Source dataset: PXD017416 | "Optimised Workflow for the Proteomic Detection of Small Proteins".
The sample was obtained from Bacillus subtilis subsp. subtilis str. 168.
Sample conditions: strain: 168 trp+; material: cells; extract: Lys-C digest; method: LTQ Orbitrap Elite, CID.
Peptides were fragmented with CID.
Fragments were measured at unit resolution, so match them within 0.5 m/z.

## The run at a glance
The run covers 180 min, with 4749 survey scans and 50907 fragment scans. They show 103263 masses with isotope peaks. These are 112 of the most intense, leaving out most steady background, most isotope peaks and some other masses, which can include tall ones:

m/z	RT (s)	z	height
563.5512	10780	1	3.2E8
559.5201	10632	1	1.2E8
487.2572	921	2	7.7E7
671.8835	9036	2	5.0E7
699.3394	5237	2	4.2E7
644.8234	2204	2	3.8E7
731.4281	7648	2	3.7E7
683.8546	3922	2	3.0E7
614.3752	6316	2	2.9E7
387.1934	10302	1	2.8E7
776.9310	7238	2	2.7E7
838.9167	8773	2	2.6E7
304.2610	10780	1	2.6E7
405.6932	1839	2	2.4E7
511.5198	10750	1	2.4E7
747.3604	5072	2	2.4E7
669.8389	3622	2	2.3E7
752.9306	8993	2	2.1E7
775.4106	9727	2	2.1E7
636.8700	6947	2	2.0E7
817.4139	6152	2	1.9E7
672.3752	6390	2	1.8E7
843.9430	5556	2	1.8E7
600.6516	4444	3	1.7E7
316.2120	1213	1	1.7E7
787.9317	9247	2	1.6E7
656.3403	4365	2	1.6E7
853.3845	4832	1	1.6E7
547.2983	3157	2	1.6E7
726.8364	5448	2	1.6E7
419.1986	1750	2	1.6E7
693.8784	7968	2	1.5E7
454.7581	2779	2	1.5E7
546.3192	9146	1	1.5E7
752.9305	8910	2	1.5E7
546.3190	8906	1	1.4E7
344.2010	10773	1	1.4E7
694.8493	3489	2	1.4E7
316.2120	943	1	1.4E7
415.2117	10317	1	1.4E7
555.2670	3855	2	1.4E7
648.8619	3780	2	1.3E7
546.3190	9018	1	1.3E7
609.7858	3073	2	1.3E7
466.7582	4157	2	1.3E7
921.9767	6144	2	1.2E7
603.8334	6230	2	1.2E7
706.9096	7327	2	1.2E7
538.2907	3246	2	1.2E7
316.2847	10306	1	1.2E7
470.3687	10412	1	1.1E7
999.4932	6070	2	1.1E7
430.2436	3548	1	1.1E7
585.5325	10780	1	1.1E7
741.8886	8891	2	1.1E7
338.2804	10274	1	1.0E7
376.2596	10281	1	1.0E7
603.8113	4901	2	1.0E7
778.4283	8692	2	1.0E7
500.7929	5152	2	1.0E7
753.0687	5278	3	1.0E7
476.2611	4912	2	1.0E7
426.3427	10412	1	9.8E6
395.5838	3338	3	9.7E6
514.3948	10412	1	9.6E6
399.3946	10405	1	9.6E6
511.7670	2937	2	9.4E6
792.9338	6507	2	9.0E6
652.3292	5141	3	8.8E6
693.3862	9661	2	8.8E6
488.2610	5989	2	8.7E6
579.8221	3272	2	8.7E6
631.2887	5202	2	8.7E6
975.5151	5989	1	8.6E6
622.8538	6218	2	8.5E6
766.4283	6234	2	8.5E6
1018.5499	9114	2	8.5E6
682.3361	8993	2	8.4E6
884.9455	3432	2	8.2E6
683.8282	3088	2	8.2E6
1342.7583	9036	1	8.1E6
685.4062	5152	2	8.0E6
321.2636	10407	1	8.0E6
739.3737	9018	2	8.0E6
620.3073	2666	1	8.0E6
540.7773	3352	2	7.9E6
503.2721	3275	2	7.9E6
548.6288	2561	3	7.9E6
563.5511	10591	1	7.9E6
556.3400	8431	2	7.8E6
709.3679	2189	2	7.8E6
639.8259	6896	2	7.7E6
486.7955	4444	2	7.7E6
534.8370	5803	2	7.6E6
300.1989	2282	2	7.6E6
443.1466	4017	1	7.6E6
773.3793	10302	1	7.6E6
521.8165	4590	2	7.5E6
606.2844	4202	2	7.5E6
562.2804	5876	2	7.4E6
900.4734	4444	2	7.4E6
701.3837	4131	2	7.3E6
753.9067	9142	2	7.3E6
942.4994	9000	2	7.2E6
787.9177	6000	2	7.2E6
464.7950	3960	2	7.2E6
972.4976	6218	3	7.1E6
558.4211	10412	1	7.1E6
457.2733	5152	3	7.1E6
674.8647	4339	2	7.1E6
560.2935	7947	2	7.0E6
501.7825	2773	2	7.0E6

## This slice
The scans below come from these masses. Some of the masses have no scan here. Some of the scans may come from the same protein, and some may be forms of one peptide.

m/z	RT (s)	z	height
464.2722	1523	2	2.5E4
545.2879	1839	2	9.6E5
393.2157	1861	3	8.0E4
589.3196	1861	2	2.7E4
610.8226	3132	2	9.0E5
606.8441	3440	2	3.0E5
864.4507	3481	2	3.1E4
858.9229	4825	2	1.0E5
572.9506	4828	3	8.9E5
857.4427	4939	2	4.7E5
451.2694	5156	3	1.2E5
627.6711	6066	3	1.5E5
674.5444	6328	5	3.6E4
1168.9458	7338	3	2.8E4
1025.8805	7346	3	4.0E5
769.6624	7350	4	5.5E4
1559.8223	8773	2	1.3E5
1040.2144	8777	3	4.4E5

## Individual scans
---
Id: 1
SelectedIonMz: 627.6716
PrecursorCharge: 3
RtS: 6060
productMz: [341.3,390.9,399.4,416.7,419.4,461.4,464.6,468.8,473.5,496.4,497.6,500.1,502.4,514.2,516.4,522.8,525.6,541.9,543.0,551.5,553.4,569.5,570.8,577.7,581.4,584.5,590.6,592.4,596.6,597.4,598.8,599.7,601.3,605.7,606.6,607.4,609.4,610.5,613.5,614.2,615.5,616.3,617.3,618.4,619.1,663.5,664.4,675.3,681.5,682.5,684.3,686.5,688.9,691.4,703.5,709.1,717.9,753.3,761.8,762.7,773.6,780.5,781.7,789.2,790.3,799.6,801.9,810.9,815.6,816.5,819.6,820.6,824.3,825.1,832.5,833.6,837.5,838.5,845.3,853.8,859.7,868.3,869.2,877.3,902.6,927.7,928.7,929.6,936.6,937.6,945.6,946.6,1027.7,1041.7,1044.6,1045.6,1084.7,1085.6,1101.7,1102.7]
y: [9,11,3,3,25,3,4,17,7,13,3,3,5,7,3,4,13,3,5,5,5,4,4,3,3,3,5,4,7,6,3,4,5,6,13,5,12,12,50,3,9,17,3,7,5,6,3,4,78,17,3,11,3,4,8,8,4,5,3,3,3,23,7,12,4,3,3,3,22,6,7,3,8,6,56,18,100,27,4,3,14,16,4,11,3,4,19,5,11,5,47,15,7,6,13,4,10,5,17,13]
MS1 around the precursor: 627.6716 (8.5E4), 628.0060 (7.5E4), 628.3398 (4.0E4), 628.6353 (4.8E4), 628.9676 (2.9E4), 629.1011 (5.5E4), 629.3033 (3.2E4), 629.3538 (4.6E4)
First choice: [Carbamyl]-GFERGLELVGVGYRASK
Estimated probability: 80%
Other possibilities: none close
Protein: Large ribosomal subunit protein uL6 (rplF, P46898), if the peptide is right
Explained peaks: {"341.3": "y6^2+", "390.9": "y7^2+", "419.4": "y8^2+", "461.4": "y4", "468.8": "y9^2+", "525.6": "y10^2+", "663.5": "y6-H2O", "681.5": "y6", "682.5": "y6 isotope", "686.5": "b6-NH3", "703.5": "b6", "780.5": "y7", "781.7": "y7 isotope", "789.2": "b14^2+", "815.6": "b15-H2O^2+", "832.5": "b7", "833.6": "b7 isotope", "837.5": "y8", "838.5": "y8 isotope", "868.3": "b16^2+", "936.6": "y9", "937.6": "y9 isotope", "945.6": "b8", "946.6": "b8 isotope", "1044.6": "b9", "1045.6": "b9 isotope", "1101.7": "b10", "1102.7": "b10 isotope"}

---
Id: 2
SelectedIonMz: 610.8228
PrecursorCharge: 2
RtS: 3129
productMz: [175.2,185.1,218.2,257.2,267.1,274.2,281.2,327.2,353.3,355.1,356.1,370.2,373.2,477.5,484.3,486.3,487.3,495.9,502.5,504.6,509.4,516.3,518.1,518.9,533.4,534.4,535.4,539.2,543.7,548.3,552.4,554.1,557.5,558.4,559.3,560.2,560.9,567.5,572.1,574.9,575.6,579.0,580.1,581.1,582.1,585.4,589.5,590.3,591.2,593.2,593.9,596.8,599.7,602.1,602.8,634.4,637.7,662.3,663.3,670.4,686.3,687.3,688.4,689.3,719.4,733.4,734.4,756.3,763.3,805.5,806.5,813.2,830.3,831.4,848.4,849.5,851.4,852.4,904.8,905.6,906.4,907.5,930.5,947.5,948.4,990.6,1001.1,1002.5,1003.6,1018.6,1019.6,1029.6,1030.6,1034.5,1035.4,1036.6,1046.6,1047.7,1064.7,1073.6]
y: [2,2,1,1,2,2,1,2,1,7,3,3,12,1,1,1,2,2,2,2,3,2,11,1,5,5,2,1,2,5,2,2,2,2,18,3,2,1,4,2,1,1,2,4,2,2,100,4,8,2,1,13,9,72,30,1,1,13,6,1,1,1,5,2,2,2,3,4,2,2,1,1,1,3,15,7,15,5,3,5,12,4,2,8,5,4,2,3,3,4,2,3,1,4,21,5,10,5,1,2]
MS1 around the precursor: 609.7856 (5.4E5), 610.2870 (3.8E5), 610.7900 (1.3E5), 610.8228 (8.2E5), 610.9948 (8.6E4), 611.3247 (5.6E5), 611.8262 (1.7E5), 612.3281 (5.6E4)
First choice: [Carbamyl]-GIRYEGEVVR
Estimated probability: 85%
Other possibilities: none close
Protein: Large ribosomal subunit protein uL6 (rplF, P46898)
Explained peaks: {"274.2": "y2", "370.2": "b3", "373.2": "y3", "533.4": "b4", "559.3": "y5", "560.2": "y5 isotope", "602.1": "prec-H2O^2+", "602.8": "prec-NH3^2+", "662.3": "b5", "663.3": "b5 isotope", "688.4": "y6", "689.3": "y6 isotope", "831.4": "b7-NH3", "848.4": "b7", "849.5": "b7 isotope", "851.4": "y7", "852.4": "y7 isotope", "947.5": "b8", "948.4": "b8 isotope", "990.6": "y8-NH3", "1018.6": "a9", "1029.6": "b9-NH3", "1030.6": "b9-NH3 isotope", "1046.6": "b9", "1047.7": "b9 isotope"}

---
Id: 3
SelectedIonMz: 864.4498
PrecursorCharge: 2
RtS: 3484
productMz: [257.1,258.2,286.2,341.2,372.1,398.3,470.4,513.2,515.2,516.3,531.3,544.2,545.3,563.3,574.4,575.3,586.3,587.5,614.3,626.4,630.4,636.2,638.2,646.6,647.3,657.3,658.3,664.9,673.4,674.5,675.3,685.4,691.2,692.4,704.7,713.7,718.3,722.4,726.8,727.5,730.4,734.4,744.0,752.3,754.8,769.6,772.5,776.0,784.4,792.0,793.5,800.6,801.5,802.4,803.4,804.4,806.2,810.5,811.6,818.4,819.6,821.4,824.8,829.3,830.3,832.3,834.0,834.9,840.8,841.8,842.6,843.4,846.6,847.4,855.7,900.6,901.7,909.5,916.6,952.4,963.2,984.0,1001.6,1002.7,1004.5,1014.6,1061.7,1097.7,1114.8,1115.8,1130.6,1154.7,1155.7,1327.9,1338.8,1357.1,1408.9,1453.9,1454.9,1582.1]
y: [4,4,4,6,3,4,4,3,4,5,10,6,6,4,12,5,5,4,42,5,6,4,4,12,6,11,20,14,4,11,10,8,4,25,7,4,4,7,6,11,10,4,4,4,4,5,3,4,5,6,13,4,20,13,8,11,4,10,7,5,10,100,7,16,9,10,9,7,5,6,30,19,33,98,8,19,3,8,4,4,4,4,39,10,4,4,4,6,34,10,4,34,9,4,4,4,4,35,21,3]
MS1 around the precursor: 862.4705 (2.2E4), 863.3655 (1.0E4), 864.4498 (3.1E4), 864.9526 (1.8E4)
First choice: [Carbamidomethyl]-VEDNVLTVARPSDQK
Estimated probability: 70%
Other possibilities: none close
Protein: Large ribosomal subunit protein uL6 (rplF, P46898), if the peptide is right
Explained peaks: {"286.2": "b2", "515.2": "b4", "574.4": "y5", "575.3": "y5 isotope", "586.3": "a5", "614.3": "b5", "664.9": "y12^2+", "727.5": "b6", "730.4": "y6", "801.5": "y7", "802.4": "y7 isotope", "810.5": "b7-H2O", "900.6": "y8", "901.7": "y8 isotope", "909.5": "b8-H2O", "1001.6": "y9", "1002.7": "y9 isotope", "1097.7": "y10-NH3", "1114.8": "y10", "1115.8": "y10 isotope", "1154.7": "b10", "1155.7": "b10 isotope", "1327.9": "y12", "1338.8": "b12", "1453.9": "b13", "1454.9": "b13 isotope"}

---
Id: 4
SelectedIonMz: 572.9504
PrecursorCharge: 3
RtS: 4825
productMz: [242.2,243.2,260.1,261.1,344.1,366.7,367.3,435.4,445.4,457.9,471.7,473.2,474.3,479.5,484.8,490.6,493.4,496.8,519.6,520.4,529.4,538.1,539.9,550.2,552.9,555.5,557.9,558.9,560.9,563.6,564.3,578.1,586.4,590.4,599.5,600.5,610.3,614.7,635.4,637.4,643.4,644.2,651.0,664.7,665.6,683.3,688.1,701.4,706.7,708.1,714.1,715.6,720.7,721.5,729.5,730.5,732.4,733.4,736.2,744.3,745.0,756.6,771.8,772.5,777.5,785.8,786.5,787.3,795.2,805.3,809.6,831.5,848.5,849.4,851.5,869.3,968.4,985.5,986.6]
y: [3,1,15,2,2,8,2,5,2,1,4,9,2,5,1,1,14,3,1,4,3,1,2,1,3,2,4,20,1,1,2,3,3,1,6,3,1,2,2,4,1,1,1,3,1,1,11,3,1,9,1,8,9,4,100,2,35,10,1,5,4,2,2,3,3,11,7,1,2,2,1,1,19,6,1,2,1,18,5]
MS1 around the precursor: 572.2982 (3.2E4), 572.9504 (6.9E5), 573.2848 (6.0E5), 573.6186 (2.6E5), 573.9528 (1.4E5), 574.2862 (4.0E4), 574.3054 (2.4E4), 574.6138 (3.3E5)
First choice: [Carbamyl]-GELTRTFHPDMEIK
Estimated probability: 90%
Other possibilities: none close
Protein: Large ribosomal subunit protein uL6 (rplF, P46898)
Explained peaks: {"242.2": "y2-H2O", "260.1": "y2", "366.7": "y6^2+", "435.4": "y7^2+", "493.4": "b8^2+", "520.4": "y4", "599.5": "b10^2+", "635.4": "y5", "637.4": "y10^2+", "664.7": "b11^2+", "688.1": "y11^2+", "701.4": "b6", "720.7": "b12-H2O^2+ or b12-NH3^2+", "729.5": "b12^2+", "732.4": "y6", "733.4": "y6 isotope", "785.8": "b13^2+", "848.5": "b7", "849.4": "b7 isotope", "985.5": "b8", "986.6": "b8 isotope"}

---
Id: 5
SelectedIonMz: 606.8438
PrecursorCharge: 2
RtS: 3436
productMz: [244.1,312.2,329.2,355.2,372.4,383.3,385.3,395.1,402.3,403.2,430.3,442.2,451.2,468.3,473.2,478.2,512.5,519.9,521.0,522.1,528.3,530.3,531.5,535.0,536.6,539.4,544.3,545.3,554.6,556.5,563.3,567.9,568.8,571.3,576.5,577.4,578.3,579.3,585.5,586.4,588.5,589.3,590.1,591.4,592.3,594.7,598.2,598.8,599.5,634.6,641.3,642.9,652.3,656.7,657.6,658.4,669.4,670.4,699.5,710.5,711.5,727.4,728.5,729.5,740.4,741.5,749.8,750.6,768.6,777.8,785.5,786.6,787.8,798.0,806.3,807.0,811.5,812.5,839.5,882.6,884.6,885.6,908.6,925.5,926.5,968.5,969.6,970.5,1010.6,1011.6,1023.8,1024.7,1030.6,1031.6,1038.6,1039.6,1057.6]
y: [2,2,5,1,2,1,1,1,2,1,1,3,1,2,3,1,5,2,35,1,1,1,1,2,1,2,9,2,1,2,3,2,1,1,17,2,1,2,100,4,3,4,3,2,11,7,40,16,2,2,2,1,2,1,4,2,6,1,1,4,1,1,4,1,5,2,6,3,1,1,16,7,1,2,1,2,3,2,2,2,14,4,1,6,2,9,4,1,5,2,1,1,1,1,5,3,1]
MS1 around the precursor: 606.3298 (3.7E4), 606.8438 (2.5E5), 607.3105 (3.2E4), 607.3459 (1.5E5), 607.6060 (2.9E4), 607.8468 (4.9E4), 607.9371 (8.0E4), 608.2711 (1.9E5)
First choice: [Carbamyl]-ERVGAIAANIR
Estimated probability: 85%
Other possibilities: none close
Protein: Large ribosomal subunit protein uL6 (rplF, P46898)
Explained peaks: {"329.2": "b2", "468.3": "b4-NH3", "473.2": "y4", "521.0": "y10^2+", "539.4": "b5-NH3", "544.3": "y5", "545.3": "y5 isotope", "598.2": "prec-H2O^2+", "657.6": "y6", "658.4": "y6 isotope", "669.4": "b6", "670.4": "b6 isotope", "710.5": "y7-H2O", "711.5": "y7-H2O isotope", "728.5": "y7", "729.5": "y7 isotope", "740.4": "b7", "741.5": "b7 isotope", "785.5": "y8", "786.6": "y8 isotope", "811.5": "b8", "812.5": "b8 isotope", "884.6": "y9", "885.6": "y9 isotope", "925.5": "b9", "926.5": "b9 isotope", "1010.6": "a10", "1038.6": "b10", "1039.6": "b10 isotope"}

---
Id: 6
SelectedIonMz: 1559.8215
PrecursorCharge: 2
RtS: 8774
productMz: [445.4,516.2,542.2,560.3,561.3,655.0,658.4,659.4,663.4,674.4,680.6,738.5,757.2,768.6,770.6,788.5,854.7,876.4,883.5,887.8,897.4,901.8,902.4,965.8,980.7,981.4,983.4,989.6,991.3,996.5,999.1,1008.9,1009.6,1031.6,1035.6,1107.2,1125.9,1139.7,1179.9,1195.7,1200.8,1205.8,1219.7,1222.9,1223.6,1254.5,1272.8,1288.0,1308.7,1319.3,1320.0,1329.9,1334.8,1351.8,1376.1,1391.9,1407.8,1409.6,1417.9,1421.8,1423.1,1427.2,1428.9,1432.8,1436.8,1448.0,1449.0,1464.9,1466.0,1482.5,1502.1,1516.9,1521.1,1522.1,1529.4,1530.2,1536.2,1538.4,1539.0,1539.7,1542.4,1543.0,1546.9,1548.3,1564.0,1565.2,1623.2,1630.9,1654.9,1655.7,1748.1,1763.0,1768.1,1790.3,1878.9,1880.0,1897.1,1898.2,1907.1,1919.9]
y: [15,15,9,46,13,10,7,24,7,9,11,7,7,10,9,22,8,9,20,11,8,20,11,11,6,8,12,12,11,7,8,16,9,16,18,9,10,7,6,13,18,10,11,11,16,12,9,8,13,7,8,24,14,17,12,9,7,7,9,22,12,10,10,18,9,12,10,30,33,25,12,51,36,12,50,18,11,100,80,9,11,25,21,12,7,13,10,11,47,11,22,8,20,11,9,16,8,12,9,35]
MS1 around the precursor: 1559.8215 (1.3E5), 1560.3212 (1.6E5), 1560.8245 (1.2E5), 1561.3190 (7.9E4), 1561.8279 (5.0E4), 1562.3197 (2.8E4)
First choice: [Carbamyl]-LVLNVGYSHPVEIVPEEGIEIEVPSQTK
Estimated probability: 35%
Other possibilities: none close
Protein: Large ribosomal subunit protein uL6 (rplF, P46898), if the peptide is right
Explained peaks: {"445.4": "y4-H2O", "560.3": "y5", "561.3": "y5 isotope", "659.4": "y6", "788.5": "y7", "901.8": "y8", "1009.6": "b9-NH3", "1200.8": "y11", "1205.8": "b11-NH3", "1222.9": "b11", "1320.0": "b24-H2O^2+", "1329.9": "y12", "1334.8": "b12-NH3", "1351.8": "b12", "1376.1": "y25^2+", "1436.8": "a13", "1464.9": "b13", "1466.0": "b13 isotope", "1546.9": "b14-NH3", "1564.0": "b14", "1654.9": "y15", "1655.7": "y15 isotope", "1768.1": "y16", "1897.1": "y17"}

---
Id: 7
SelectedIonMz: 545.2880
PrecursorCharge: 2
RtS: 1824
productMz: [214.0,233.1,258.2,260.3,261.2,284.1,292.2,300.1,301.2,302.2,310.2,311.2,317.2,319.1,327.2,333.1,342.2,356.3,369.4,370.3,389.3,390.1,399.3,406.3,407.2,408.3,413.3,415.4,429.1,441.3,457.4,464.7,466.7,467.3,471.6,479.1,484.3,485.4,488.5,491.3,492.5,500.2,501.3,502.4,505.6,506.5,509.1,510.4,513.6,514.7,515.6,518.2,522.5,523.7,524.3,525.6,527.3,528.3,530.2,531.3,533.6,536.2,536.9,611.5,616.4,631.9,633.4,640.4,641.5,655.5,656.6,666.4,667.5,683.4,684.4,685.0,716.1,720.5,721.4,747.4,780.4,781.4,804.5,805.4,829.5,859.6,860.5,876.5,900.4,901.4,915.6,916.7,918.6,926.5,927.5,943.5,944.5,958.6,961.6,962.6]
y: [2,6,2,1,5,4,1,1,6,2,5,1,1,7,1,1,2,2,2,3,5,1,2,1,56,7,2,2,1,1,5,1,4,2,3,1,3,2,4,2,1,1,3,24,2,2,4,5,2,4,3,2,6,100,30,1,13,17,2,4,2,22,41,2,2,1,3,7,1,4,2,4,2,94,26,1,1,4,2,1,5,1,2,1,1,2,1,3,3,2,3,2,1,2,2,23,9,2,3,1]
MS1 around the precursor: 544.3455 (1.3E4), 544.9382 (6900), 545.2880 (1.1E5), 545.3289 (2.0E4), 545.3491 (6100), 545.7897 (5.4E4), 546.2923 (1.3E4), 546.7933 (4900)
First choice: [Carbamyl]-AVRSPEPYK
Estimated probability: 85%
Other possibilities: none close
Protein: Large ribosomal subunit protein uL6 (rplF, P46898)
Explained peaks: {"310.2": "y2", "370.3": "b3", "389.3": "y3-H2O", "390.1": "y3-H2O isotope", "407.2": "y3", "408.3": "y3 isotope", "518.2": "y4-H2O", "633.4": "y5", "666.4": "b6-NH3", "667.5": "b6-NH3 isotope", "683.4": "b6", "684.4": "b6 isotope", "720.5": "y6", "721.4": "y6 isotope", "780.4": "b7", "781.4": "b7 isotope", "876.5": "y7", "926.5": "b8-NH3", "943.5": "b8", "944.5": "b8 isotope"}

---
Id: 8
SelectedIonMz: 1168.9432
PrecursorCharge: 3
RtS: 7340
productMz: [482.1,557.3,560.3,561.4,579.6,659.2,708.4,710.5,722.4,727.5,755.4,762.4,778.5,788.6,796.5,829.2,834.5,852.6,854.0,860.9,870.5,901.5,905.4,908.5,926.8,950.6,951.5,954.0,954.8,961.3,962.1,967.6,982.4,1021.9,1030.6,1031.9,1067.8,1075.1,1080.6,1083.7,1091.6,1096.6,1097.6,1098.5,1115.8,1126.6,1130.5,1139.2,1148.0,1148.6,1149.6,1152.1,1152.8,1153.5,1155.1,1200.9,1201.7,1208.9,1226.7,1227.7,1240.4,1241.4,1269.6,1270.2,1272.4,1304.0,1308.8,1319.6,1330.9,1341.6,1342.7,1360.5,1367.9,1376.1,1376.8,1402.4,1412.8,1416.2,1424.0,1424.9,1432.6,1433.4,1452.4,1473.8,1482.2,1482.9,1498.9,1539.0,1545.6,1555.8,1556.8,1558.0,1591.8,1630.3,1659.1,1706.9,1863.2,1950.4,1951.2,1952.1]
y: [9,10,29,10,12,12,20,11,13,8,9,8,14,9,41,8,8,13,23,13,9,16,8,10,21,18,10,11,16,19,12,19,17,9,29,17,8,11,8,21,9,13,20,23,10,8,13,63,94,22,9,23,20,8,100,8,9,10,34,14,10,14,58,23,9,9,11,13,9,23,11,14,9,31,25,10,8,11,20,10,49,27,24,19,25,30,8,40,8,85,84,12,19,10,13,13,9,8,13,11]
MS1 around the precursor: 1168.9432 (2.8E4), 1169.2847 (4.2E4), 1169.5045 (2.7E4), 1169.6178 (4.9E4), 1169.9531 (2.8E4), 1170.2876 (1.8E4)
First choice: SGNK[Carbamyl]LVLNVGYSHPVEIVPEEGIEIEVPSQTK
Estimated probability: 25%
Other possibilities: [Carbamyl]-SGNKLVLNVGYSHPVEIVPEEGIEIEVPSQTK (prob. 10%)
Protein: Large ribosomal subunit protein uL6 (rplF, P46898), if the peptide is right
Explained peaks for the first candidate: {"560.3": "y5", "561.4": "y5 isotope", "727.5": "a7", "755.4": "b7 or b14^2+", "778.5": "y14^2+", "788.6": "y7", "901.5": "y8", "950.6": "b9-H2O", "951.5": "b9-H2O isotope", "1030.6": "y9", "1115.8": "y20^2+", "1126.6": "y10-NH3", "1153.5": "b21^2+", "1200.9": "y11", "1269.6": "y23^2+", "1376.1": "y25^2+", "1412.8": "b13", "1432.6": "y26^2+", "1482.2": "y27^2+", "1555.8": "y14", "1556.8": "y14 isotope", "1591.8": "b15-NH3"}

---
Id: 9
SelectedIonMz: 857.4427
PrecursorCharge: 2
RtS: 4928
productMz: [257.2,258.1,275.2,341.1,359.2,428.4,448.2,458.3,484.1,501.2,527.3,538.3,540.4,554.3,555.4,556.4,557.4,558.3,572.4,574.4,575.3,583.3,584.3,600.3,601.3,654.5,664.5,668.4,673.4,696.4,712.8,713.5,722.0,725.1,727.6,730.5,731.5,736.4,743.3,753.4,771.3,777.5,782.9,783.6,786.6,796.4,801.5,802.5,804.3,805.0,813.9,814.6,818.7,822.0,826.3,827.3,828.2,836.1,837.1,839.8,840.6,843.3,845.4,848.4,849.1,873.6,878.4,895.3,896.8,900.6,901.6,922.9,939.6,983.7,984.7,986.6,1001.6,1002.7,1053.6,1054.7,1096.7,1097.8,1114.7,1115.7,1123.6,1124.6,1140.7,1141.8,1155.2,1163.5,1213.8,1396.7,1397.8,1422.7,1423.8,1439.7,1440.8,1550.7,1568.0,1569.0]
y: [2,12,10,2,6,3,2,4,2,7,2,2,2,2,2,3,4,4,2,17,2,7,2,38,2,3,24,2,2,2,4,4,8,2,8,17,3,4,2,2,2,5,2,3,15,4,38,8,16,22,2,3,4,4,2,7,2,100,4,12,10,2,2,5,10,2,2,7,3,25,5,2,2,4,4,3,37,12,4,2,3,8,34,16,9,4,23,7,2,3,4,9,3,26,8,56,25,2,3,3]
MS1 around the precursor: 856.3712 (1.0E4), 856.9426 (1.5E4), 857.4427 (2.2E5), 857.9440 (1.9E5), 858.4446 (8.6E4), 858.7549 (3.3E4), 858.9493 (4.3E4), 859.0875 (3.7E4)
First choice: [Carbamyl]-VEDNVLTVARPSDQK
Estimated probability: 90%
Other possibilities: none close
Protein: Large ribosomal subunit protein uL6 (rplF, P46898)
Explained peaks: {"257.2": "y2-H2O", "258.1": "y2-NH3", "275.2": "y2", "359.2": "a3", "501.2": "b4", "556.4": "y5-H2O", "572.4": "a5", "574.4": "y5", "575.3": "y5 isotope", "583.3": "b5-NH3", "584.3": "b5-NH3 isotope", "600.3": "b5", "601.3": "b5 isotope", "664.5": "y12^2+", "696.4": "b6-NH3", "722.0": "y13^2+", "730.5": "y6", "731.5": "y6 isotope", "783.6": "y7-H2O", "786.6": "y14^2+", "796.4": "b7-H2O", "801.5": "y7", "802.5": "y7 isotope", "900.6": "y8", "901.6": "y8 isotope", "983.7": "y9-H2O", "1001.6": "y9", "1002.7": "y9 isotope", "1096.7": "y10-H2O", "1114.7": "y10", "1115.7": "y10 isotope", "1123.6": "b10-NH3", "1124.6": "b10-NH3 isotope", "1140.7": "b10", "1141.8": "b10 isotope", "1213.8": "y11", "1422.7": "b13-NH3", "1423.8": "b13-NH3 isotope", "1439.7": "b13", "1440.8": "b13 isotope", "1550.7": "b14-NH3"}

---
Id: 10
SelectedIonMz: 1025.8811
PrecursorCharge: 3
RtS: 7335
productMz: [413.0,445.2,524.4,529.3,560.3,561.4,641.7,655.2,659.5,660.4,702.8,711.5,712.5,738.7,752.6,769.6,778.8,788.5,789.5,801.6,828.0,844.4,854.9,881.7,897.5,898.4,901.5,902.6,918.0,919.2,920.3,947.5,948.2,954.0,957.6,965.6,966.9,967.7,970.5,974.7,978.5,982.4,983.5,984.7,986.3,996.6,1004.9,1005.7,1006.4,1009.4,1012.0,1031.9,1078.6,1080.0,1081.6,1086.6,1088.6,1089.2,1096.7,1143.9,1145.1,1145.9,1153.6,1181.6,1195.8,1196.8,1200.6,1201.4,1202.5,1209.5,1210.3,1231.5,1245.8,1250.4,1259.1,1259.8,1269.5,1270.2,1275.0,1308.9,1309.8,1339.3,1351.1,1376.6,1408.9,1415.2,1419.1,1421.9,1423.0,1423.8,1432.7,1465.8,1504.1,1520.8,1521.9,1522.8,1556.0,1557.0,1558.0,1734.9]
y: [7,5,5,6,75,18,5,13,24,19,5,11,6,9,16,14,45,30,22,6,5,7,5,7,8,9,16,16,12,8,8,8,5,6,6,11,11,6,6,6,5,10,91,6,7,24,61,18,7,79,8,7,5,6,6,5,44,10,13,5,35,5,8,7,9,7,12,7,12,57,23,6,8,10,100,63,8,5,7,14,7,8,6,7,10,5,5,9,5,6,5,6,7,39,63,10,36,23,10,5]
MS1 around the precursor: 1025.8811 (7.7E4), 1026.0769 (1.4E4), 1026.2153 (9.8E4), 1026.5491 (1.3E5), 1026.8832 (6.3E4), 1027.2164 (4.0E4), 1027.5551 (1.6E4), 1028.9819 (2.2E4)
First choice: LVLNVGYSHPVEIVPEEGIEIEVPSQTK
Estimated probability: 99%
Other possibilities: none close
Protein: Large ribosomal subunit protein uL6 (rplF, P46898)
Explained peaks: {"445.2": "y4-H2O", "560.3": "y5", "561.4": "y5 isotope", "655.2": "b12^2+", "659.5": "y6", "711.5": "b13^2+", "769.6": "y14-H2O^2+", "778.8": "y14^2+", "788.5": "y7", "828.0": "y15^2+", "901.5": "y8", "966.9": "b18^2+", "983.5": "b9", "984.7": "b9 isotope", "1088.6": "b20^2+", "1145.1": "b21^2+", "1200.6": "y11", "1201.4": "y11 isotope", "1209.5": "b22^2+", "1259.1": "b23^2+", "1520.8": "b14", "1556.0": "y14", "1557.0": "y14 isotope"}

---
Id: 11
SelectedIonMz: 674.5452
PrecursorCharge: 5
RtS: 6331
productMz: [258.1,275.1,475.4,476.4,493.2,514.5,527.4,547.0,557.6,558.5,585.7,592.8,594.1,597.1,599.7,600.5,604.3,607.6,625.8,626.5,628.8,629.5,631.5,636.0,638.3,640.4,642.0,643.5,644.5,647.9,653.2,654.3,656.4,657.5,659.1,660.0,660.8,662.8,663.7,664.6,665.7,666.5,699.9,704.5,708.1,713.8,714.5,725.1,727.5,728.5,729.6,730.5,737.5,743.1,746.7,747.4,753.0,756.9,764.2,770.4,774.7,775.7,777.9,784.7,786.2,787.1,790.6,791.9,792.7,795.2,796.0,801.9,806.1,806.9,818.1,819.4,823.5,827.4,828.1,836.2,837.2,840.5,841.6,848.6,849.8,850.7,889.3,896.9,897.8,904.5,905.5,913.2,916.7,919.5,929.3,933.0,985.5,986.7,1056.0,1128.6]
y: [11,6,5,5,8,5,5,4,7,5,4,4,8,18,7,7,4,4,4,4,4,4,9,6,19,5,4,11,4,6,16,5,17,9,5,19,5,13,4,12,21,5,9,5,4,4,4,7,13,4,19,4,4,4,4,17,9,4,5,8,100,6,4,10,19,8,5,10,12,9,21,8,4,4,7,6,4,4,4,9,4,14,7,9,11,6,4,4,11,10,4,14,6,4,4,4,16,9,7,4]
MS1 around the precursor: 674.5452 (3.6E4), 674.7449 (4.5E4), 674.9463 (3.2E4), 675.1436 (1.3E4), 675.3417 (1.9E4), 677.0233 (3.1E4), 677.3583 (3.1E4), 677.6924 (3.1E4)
Relative to scan 4, the neutral mass is about 1651.86 Da heavier. Recurring here: that scan's b7, b8 and b12^2+.
First choice: [Carbamyl]-GELTRTFHPDMEIKVEDNVLTVARPSDQK
Estimated probability: 75%
Other possibilities: none close
Protein: Large ribosomal subunit protein uL6 (rplF, P46898), if the peptide is right
Explained peaks: {"258.1": "y2-NH3", "275.1": "y2", "638.3": "y17^3+", "664.6": "y12^2+ or b11^2+", "729.6": "b12^2+", "786.2": "b13^2+ or y14^2+", "836.2": "y15^2+", "848.6": "b7", "849.8": "b14^2+", "985.5": "b8", "986.7": "b8 isotope"}

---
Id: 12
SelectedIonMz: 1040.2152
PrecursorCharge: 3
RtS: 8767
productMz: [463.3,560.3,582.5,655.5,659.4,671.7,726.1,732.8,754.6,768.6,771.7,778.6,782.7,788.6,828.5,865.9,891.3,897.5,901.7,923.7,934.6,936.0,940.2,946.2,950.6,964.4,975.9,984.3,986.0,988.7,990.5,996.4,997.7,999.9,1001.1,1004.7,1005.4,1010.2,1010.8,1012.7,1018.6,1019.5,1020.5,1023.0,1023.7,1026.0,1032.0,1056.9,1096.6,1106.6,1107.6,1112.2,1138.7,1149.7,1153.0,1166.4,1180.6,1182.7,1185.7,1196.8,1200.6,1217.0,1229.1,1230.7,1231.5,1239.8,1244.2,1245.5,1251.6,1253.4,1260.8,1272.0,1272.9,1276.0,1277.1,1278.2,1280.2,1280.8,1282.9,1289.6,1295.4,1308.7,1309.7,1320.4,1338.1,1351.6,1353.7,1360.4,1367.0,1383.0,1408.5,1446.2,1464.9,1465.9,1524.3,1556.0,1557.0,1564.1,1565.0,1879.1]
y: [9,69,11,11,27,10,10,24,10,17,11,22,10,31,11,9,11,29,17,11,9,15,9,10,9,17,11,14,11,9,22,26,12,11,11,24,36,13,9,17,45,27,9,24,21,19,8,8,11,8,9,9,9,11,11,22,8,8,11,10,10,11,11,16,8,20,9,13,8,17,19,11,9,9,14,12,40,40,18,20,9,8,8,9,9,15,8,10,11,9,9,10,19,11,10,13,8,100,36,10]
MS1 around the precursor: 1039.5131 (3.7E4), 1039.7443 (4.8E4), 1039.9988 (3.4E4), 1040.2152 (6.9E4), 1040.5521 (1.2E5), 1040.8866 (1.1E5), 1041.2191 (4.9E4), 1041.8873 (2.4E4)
First choice: [Carbamyl]-LVLNVGYSHPVEIVPEEGIEIEVPSQTK
Estimated probability: 25%
Other possibilities: none close
Protein: Large ribosomal subunit protein uL6 (rplF, P46898), if the peptide is right
Explained peaks: {"463.3": "y4", "560.3": "y5", "582.5": "b5", "659.4": "y6", "778.6": "y14^2+", "782.7": "b14^2+", "788.6": "y7", "901.7": "y8", "988.7": "b18^2+", "1012.7": "y9-H2O", "1166.4": "b21^2+", "1200.6": "y11", "1230.7": "b22^2+", "1280.2": "b23^2+", "1464.9": "b13", "1465.9": "b13 isotope", "1556.0": "y14", "1557.0": "y14 isotope", "1564.1": "b14", "1565.0": "b14 isotope"}

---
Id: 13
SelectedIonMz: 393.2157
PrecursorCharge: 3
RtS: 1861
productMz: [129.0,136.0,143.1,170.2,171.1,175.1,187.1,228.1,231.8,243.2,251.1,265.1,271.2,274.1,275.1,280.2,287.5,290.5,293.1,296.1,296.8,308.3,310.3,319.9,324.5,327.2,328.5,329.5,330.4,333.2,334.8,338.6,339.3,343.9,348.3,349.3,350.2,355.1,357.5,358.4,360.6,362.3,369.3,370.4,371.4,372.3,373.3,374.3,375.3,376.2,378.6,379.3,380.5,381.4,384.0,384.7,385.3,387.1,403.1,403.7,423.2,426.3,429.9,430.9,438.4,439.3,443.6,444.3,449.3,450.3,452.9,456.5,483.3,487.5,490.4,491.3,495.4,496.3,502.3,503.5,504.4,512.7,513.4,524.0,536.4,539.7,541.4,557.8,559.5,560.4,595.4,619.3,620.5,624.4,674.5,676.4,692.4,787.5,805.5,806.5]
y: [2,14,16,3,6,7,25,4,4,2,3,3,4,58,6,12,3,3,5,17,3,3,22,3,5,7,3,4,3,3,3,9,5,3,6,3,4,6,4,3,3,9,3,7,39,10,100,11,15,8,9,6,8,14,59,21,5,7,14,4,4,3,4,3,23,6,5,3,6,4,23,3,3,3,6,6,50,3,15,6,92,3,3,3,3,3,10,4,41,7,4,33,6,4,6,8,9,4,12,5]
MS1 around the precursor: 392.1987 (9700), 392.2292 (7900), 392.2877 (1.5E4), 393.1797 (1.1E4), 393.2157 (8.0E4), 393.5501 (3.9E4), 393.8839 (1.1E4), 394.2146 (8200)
Compared with scan 2, the neutral mass is about 43.01 Da lighter. Recurring here: that scan's y2, y3 and y5. Shifted by that mass: scan 2's b3 to 327.2, b4 to 490.4, b5 to 619.3, b7 to 805.5.
First choice: GIRYEGEVVR
Estimated probability: 99%
Other possibilities: none close
Protein: Large ribosomal subunit protein uL6 (rplF, P46898)
Explained peaks: {"136.0": "immonium Y", "143.1": "a2", "171.1": "b2", "175.1": "y1", "187.1": "y3^2+", "274.1": "y2", "280.2": "y5^2+", "310.3": "b5^2+ or b3-NH3", "327.2": "b3", "338.6": "b6^2+", "373.3": "y3", "374.3": "y3 isotope", "403.1": "b7^2+", "452.9": "b8^2+", "490.4": "b4", "495.4": "y8-H2O^2+", "502.3": "y4", "503.5": "y4 isotope", "504.4": "y8^2+", "541.4": "y5-H2O", "559.5": "y5", "560.4": "y5 isotope", "619.3": "b5", "620.5": "b5 isotope", "676.4": "b6", "805.5": "b7", "806.5": "b7 isotope"}

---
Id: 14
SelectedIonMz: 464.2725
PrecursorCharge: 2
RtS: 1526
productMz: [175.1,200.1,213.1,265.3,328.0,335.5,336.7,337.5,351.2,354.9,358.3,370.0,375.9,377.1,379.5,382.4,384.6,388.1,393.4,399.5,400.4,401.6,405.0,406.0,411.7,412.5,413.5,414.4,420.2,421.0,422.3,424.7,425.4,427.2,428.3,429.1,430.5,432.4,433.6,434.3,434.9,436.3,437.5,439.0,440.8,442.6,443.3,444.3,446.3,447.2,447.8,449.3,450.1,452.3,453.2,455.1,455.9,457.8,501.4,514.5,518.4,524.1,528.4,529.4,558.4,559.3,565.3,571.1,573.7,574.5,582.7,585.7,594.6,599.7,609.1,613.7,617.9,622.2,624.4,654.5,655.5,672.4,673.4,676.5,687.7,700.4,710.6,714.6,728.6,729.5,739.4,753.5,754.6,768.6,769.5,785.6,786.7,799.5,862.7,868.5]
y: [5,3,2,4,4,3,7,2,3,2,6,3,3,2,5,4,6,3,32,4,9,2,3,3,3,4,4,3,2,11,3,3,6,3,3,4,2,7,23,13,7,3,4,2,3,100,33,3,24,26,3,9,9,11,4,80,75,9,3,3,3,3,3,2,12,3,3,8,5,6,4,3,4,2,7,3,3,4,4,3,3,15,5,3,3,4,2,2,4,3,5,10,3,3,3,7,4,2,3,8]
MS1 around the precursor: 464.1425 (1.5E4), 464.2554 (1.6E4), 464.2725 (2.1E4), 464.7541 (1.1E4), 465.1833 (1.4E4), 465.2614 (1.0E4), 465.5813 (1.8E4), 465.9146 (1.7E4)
Relative to scan 5, this peptide measures about 285.14 Da lighter. The peaks in common include that scan's y7 and y8. Moved by the same mass: that scan's b10 to 753.5 (b8 here).
First choice: [Carbamyl]-VGAIAANIR
Estimated probability: 85%
Other possibilities: none close
Protein: Large ribosomal subunit protein uL6 (rplF, P46898)
Explained peaks: {"175.1": "y1", "200.1": "b2", "393.4": "y8^2+", "728.6": "y7", "753.5": "b8", "754.6": "b8 isotope", "785.6": "y8", "786.7": "y8 isotope"}

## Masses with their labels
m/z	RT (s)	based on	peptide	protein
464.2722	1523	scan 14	[Carbamyl]-VGAIAANIR	rplF
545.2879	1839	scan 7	[Carbamyl]-AVRSPEPYK	rplF
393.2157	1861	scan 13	GIRYEGEVVR	rplF
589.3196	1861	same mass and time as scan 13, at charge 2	GIRYEGEVVR	rplF
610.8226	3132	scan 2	[Carbamyl]-GIRYEGEVVR	rplF
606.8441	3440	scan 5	[Carbamyl]-ERVGAIAANIR	rplF
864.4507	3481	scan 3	[Carbamidomethyl]-VEDNVLTVARPSDQK (uncertain)	rplF, if the peptide is right
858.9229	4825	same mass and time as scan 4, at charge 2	[Carbamyl]-GELTRTFHPDMEIK	rplF
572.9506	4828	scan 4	[Carbamyl]-GELTRTFHPDMEIK	rplF
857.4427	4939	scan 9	[Carbamyl]-VEDNVLTVARPSDQK	rplF
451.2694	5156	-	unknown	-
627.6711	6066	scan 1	[Carbamyl]-GFERGLELVGVGYRASK (uncertain)	rplF, if the peptide is right
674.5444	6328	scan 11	[Carbamyl]-GELTRTFHPDMEIKVEDNVLTVARPSDQK (uncertain)	rplF, if the peptide is right
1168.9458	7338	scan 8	SGNK[Carbamyl]LVLNVGYSHPVEIVPEEGIEIEVPSQTK (only a guess)	rplF, if the peptide is right
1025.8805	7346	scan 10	LVLNVGYSHPVEIVPEEGIEIEVPSQTK	rplF
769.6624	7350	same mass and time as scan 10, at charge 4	LVLNVGYSHPVEIVPEEGIEIEVPSQTK	rplF
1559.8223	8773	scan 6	[Carbamyl]-LVLNVGYSHPVEIVPEEGIEIEVPSQTK (only a guess)	rplF, if the peptide is right
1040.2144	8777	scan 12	[Carbamyl]-LVLNVGYSHPVEIVPEEGIEIEVPSQTK (only a guess)	rplF, if the peptide is right

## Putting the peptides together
- Scans 2, 4, 5, 7, 9, 10, 13 and 14: 7 peptides of Large ribosomal subunit protein uL6 (rplF, P46898). These scans cover residues 32-60, 104-131, 140-159 and 162-171 of its 179 residues. Scans 1, 3, 6, 8, 11 and 12 may belong here too.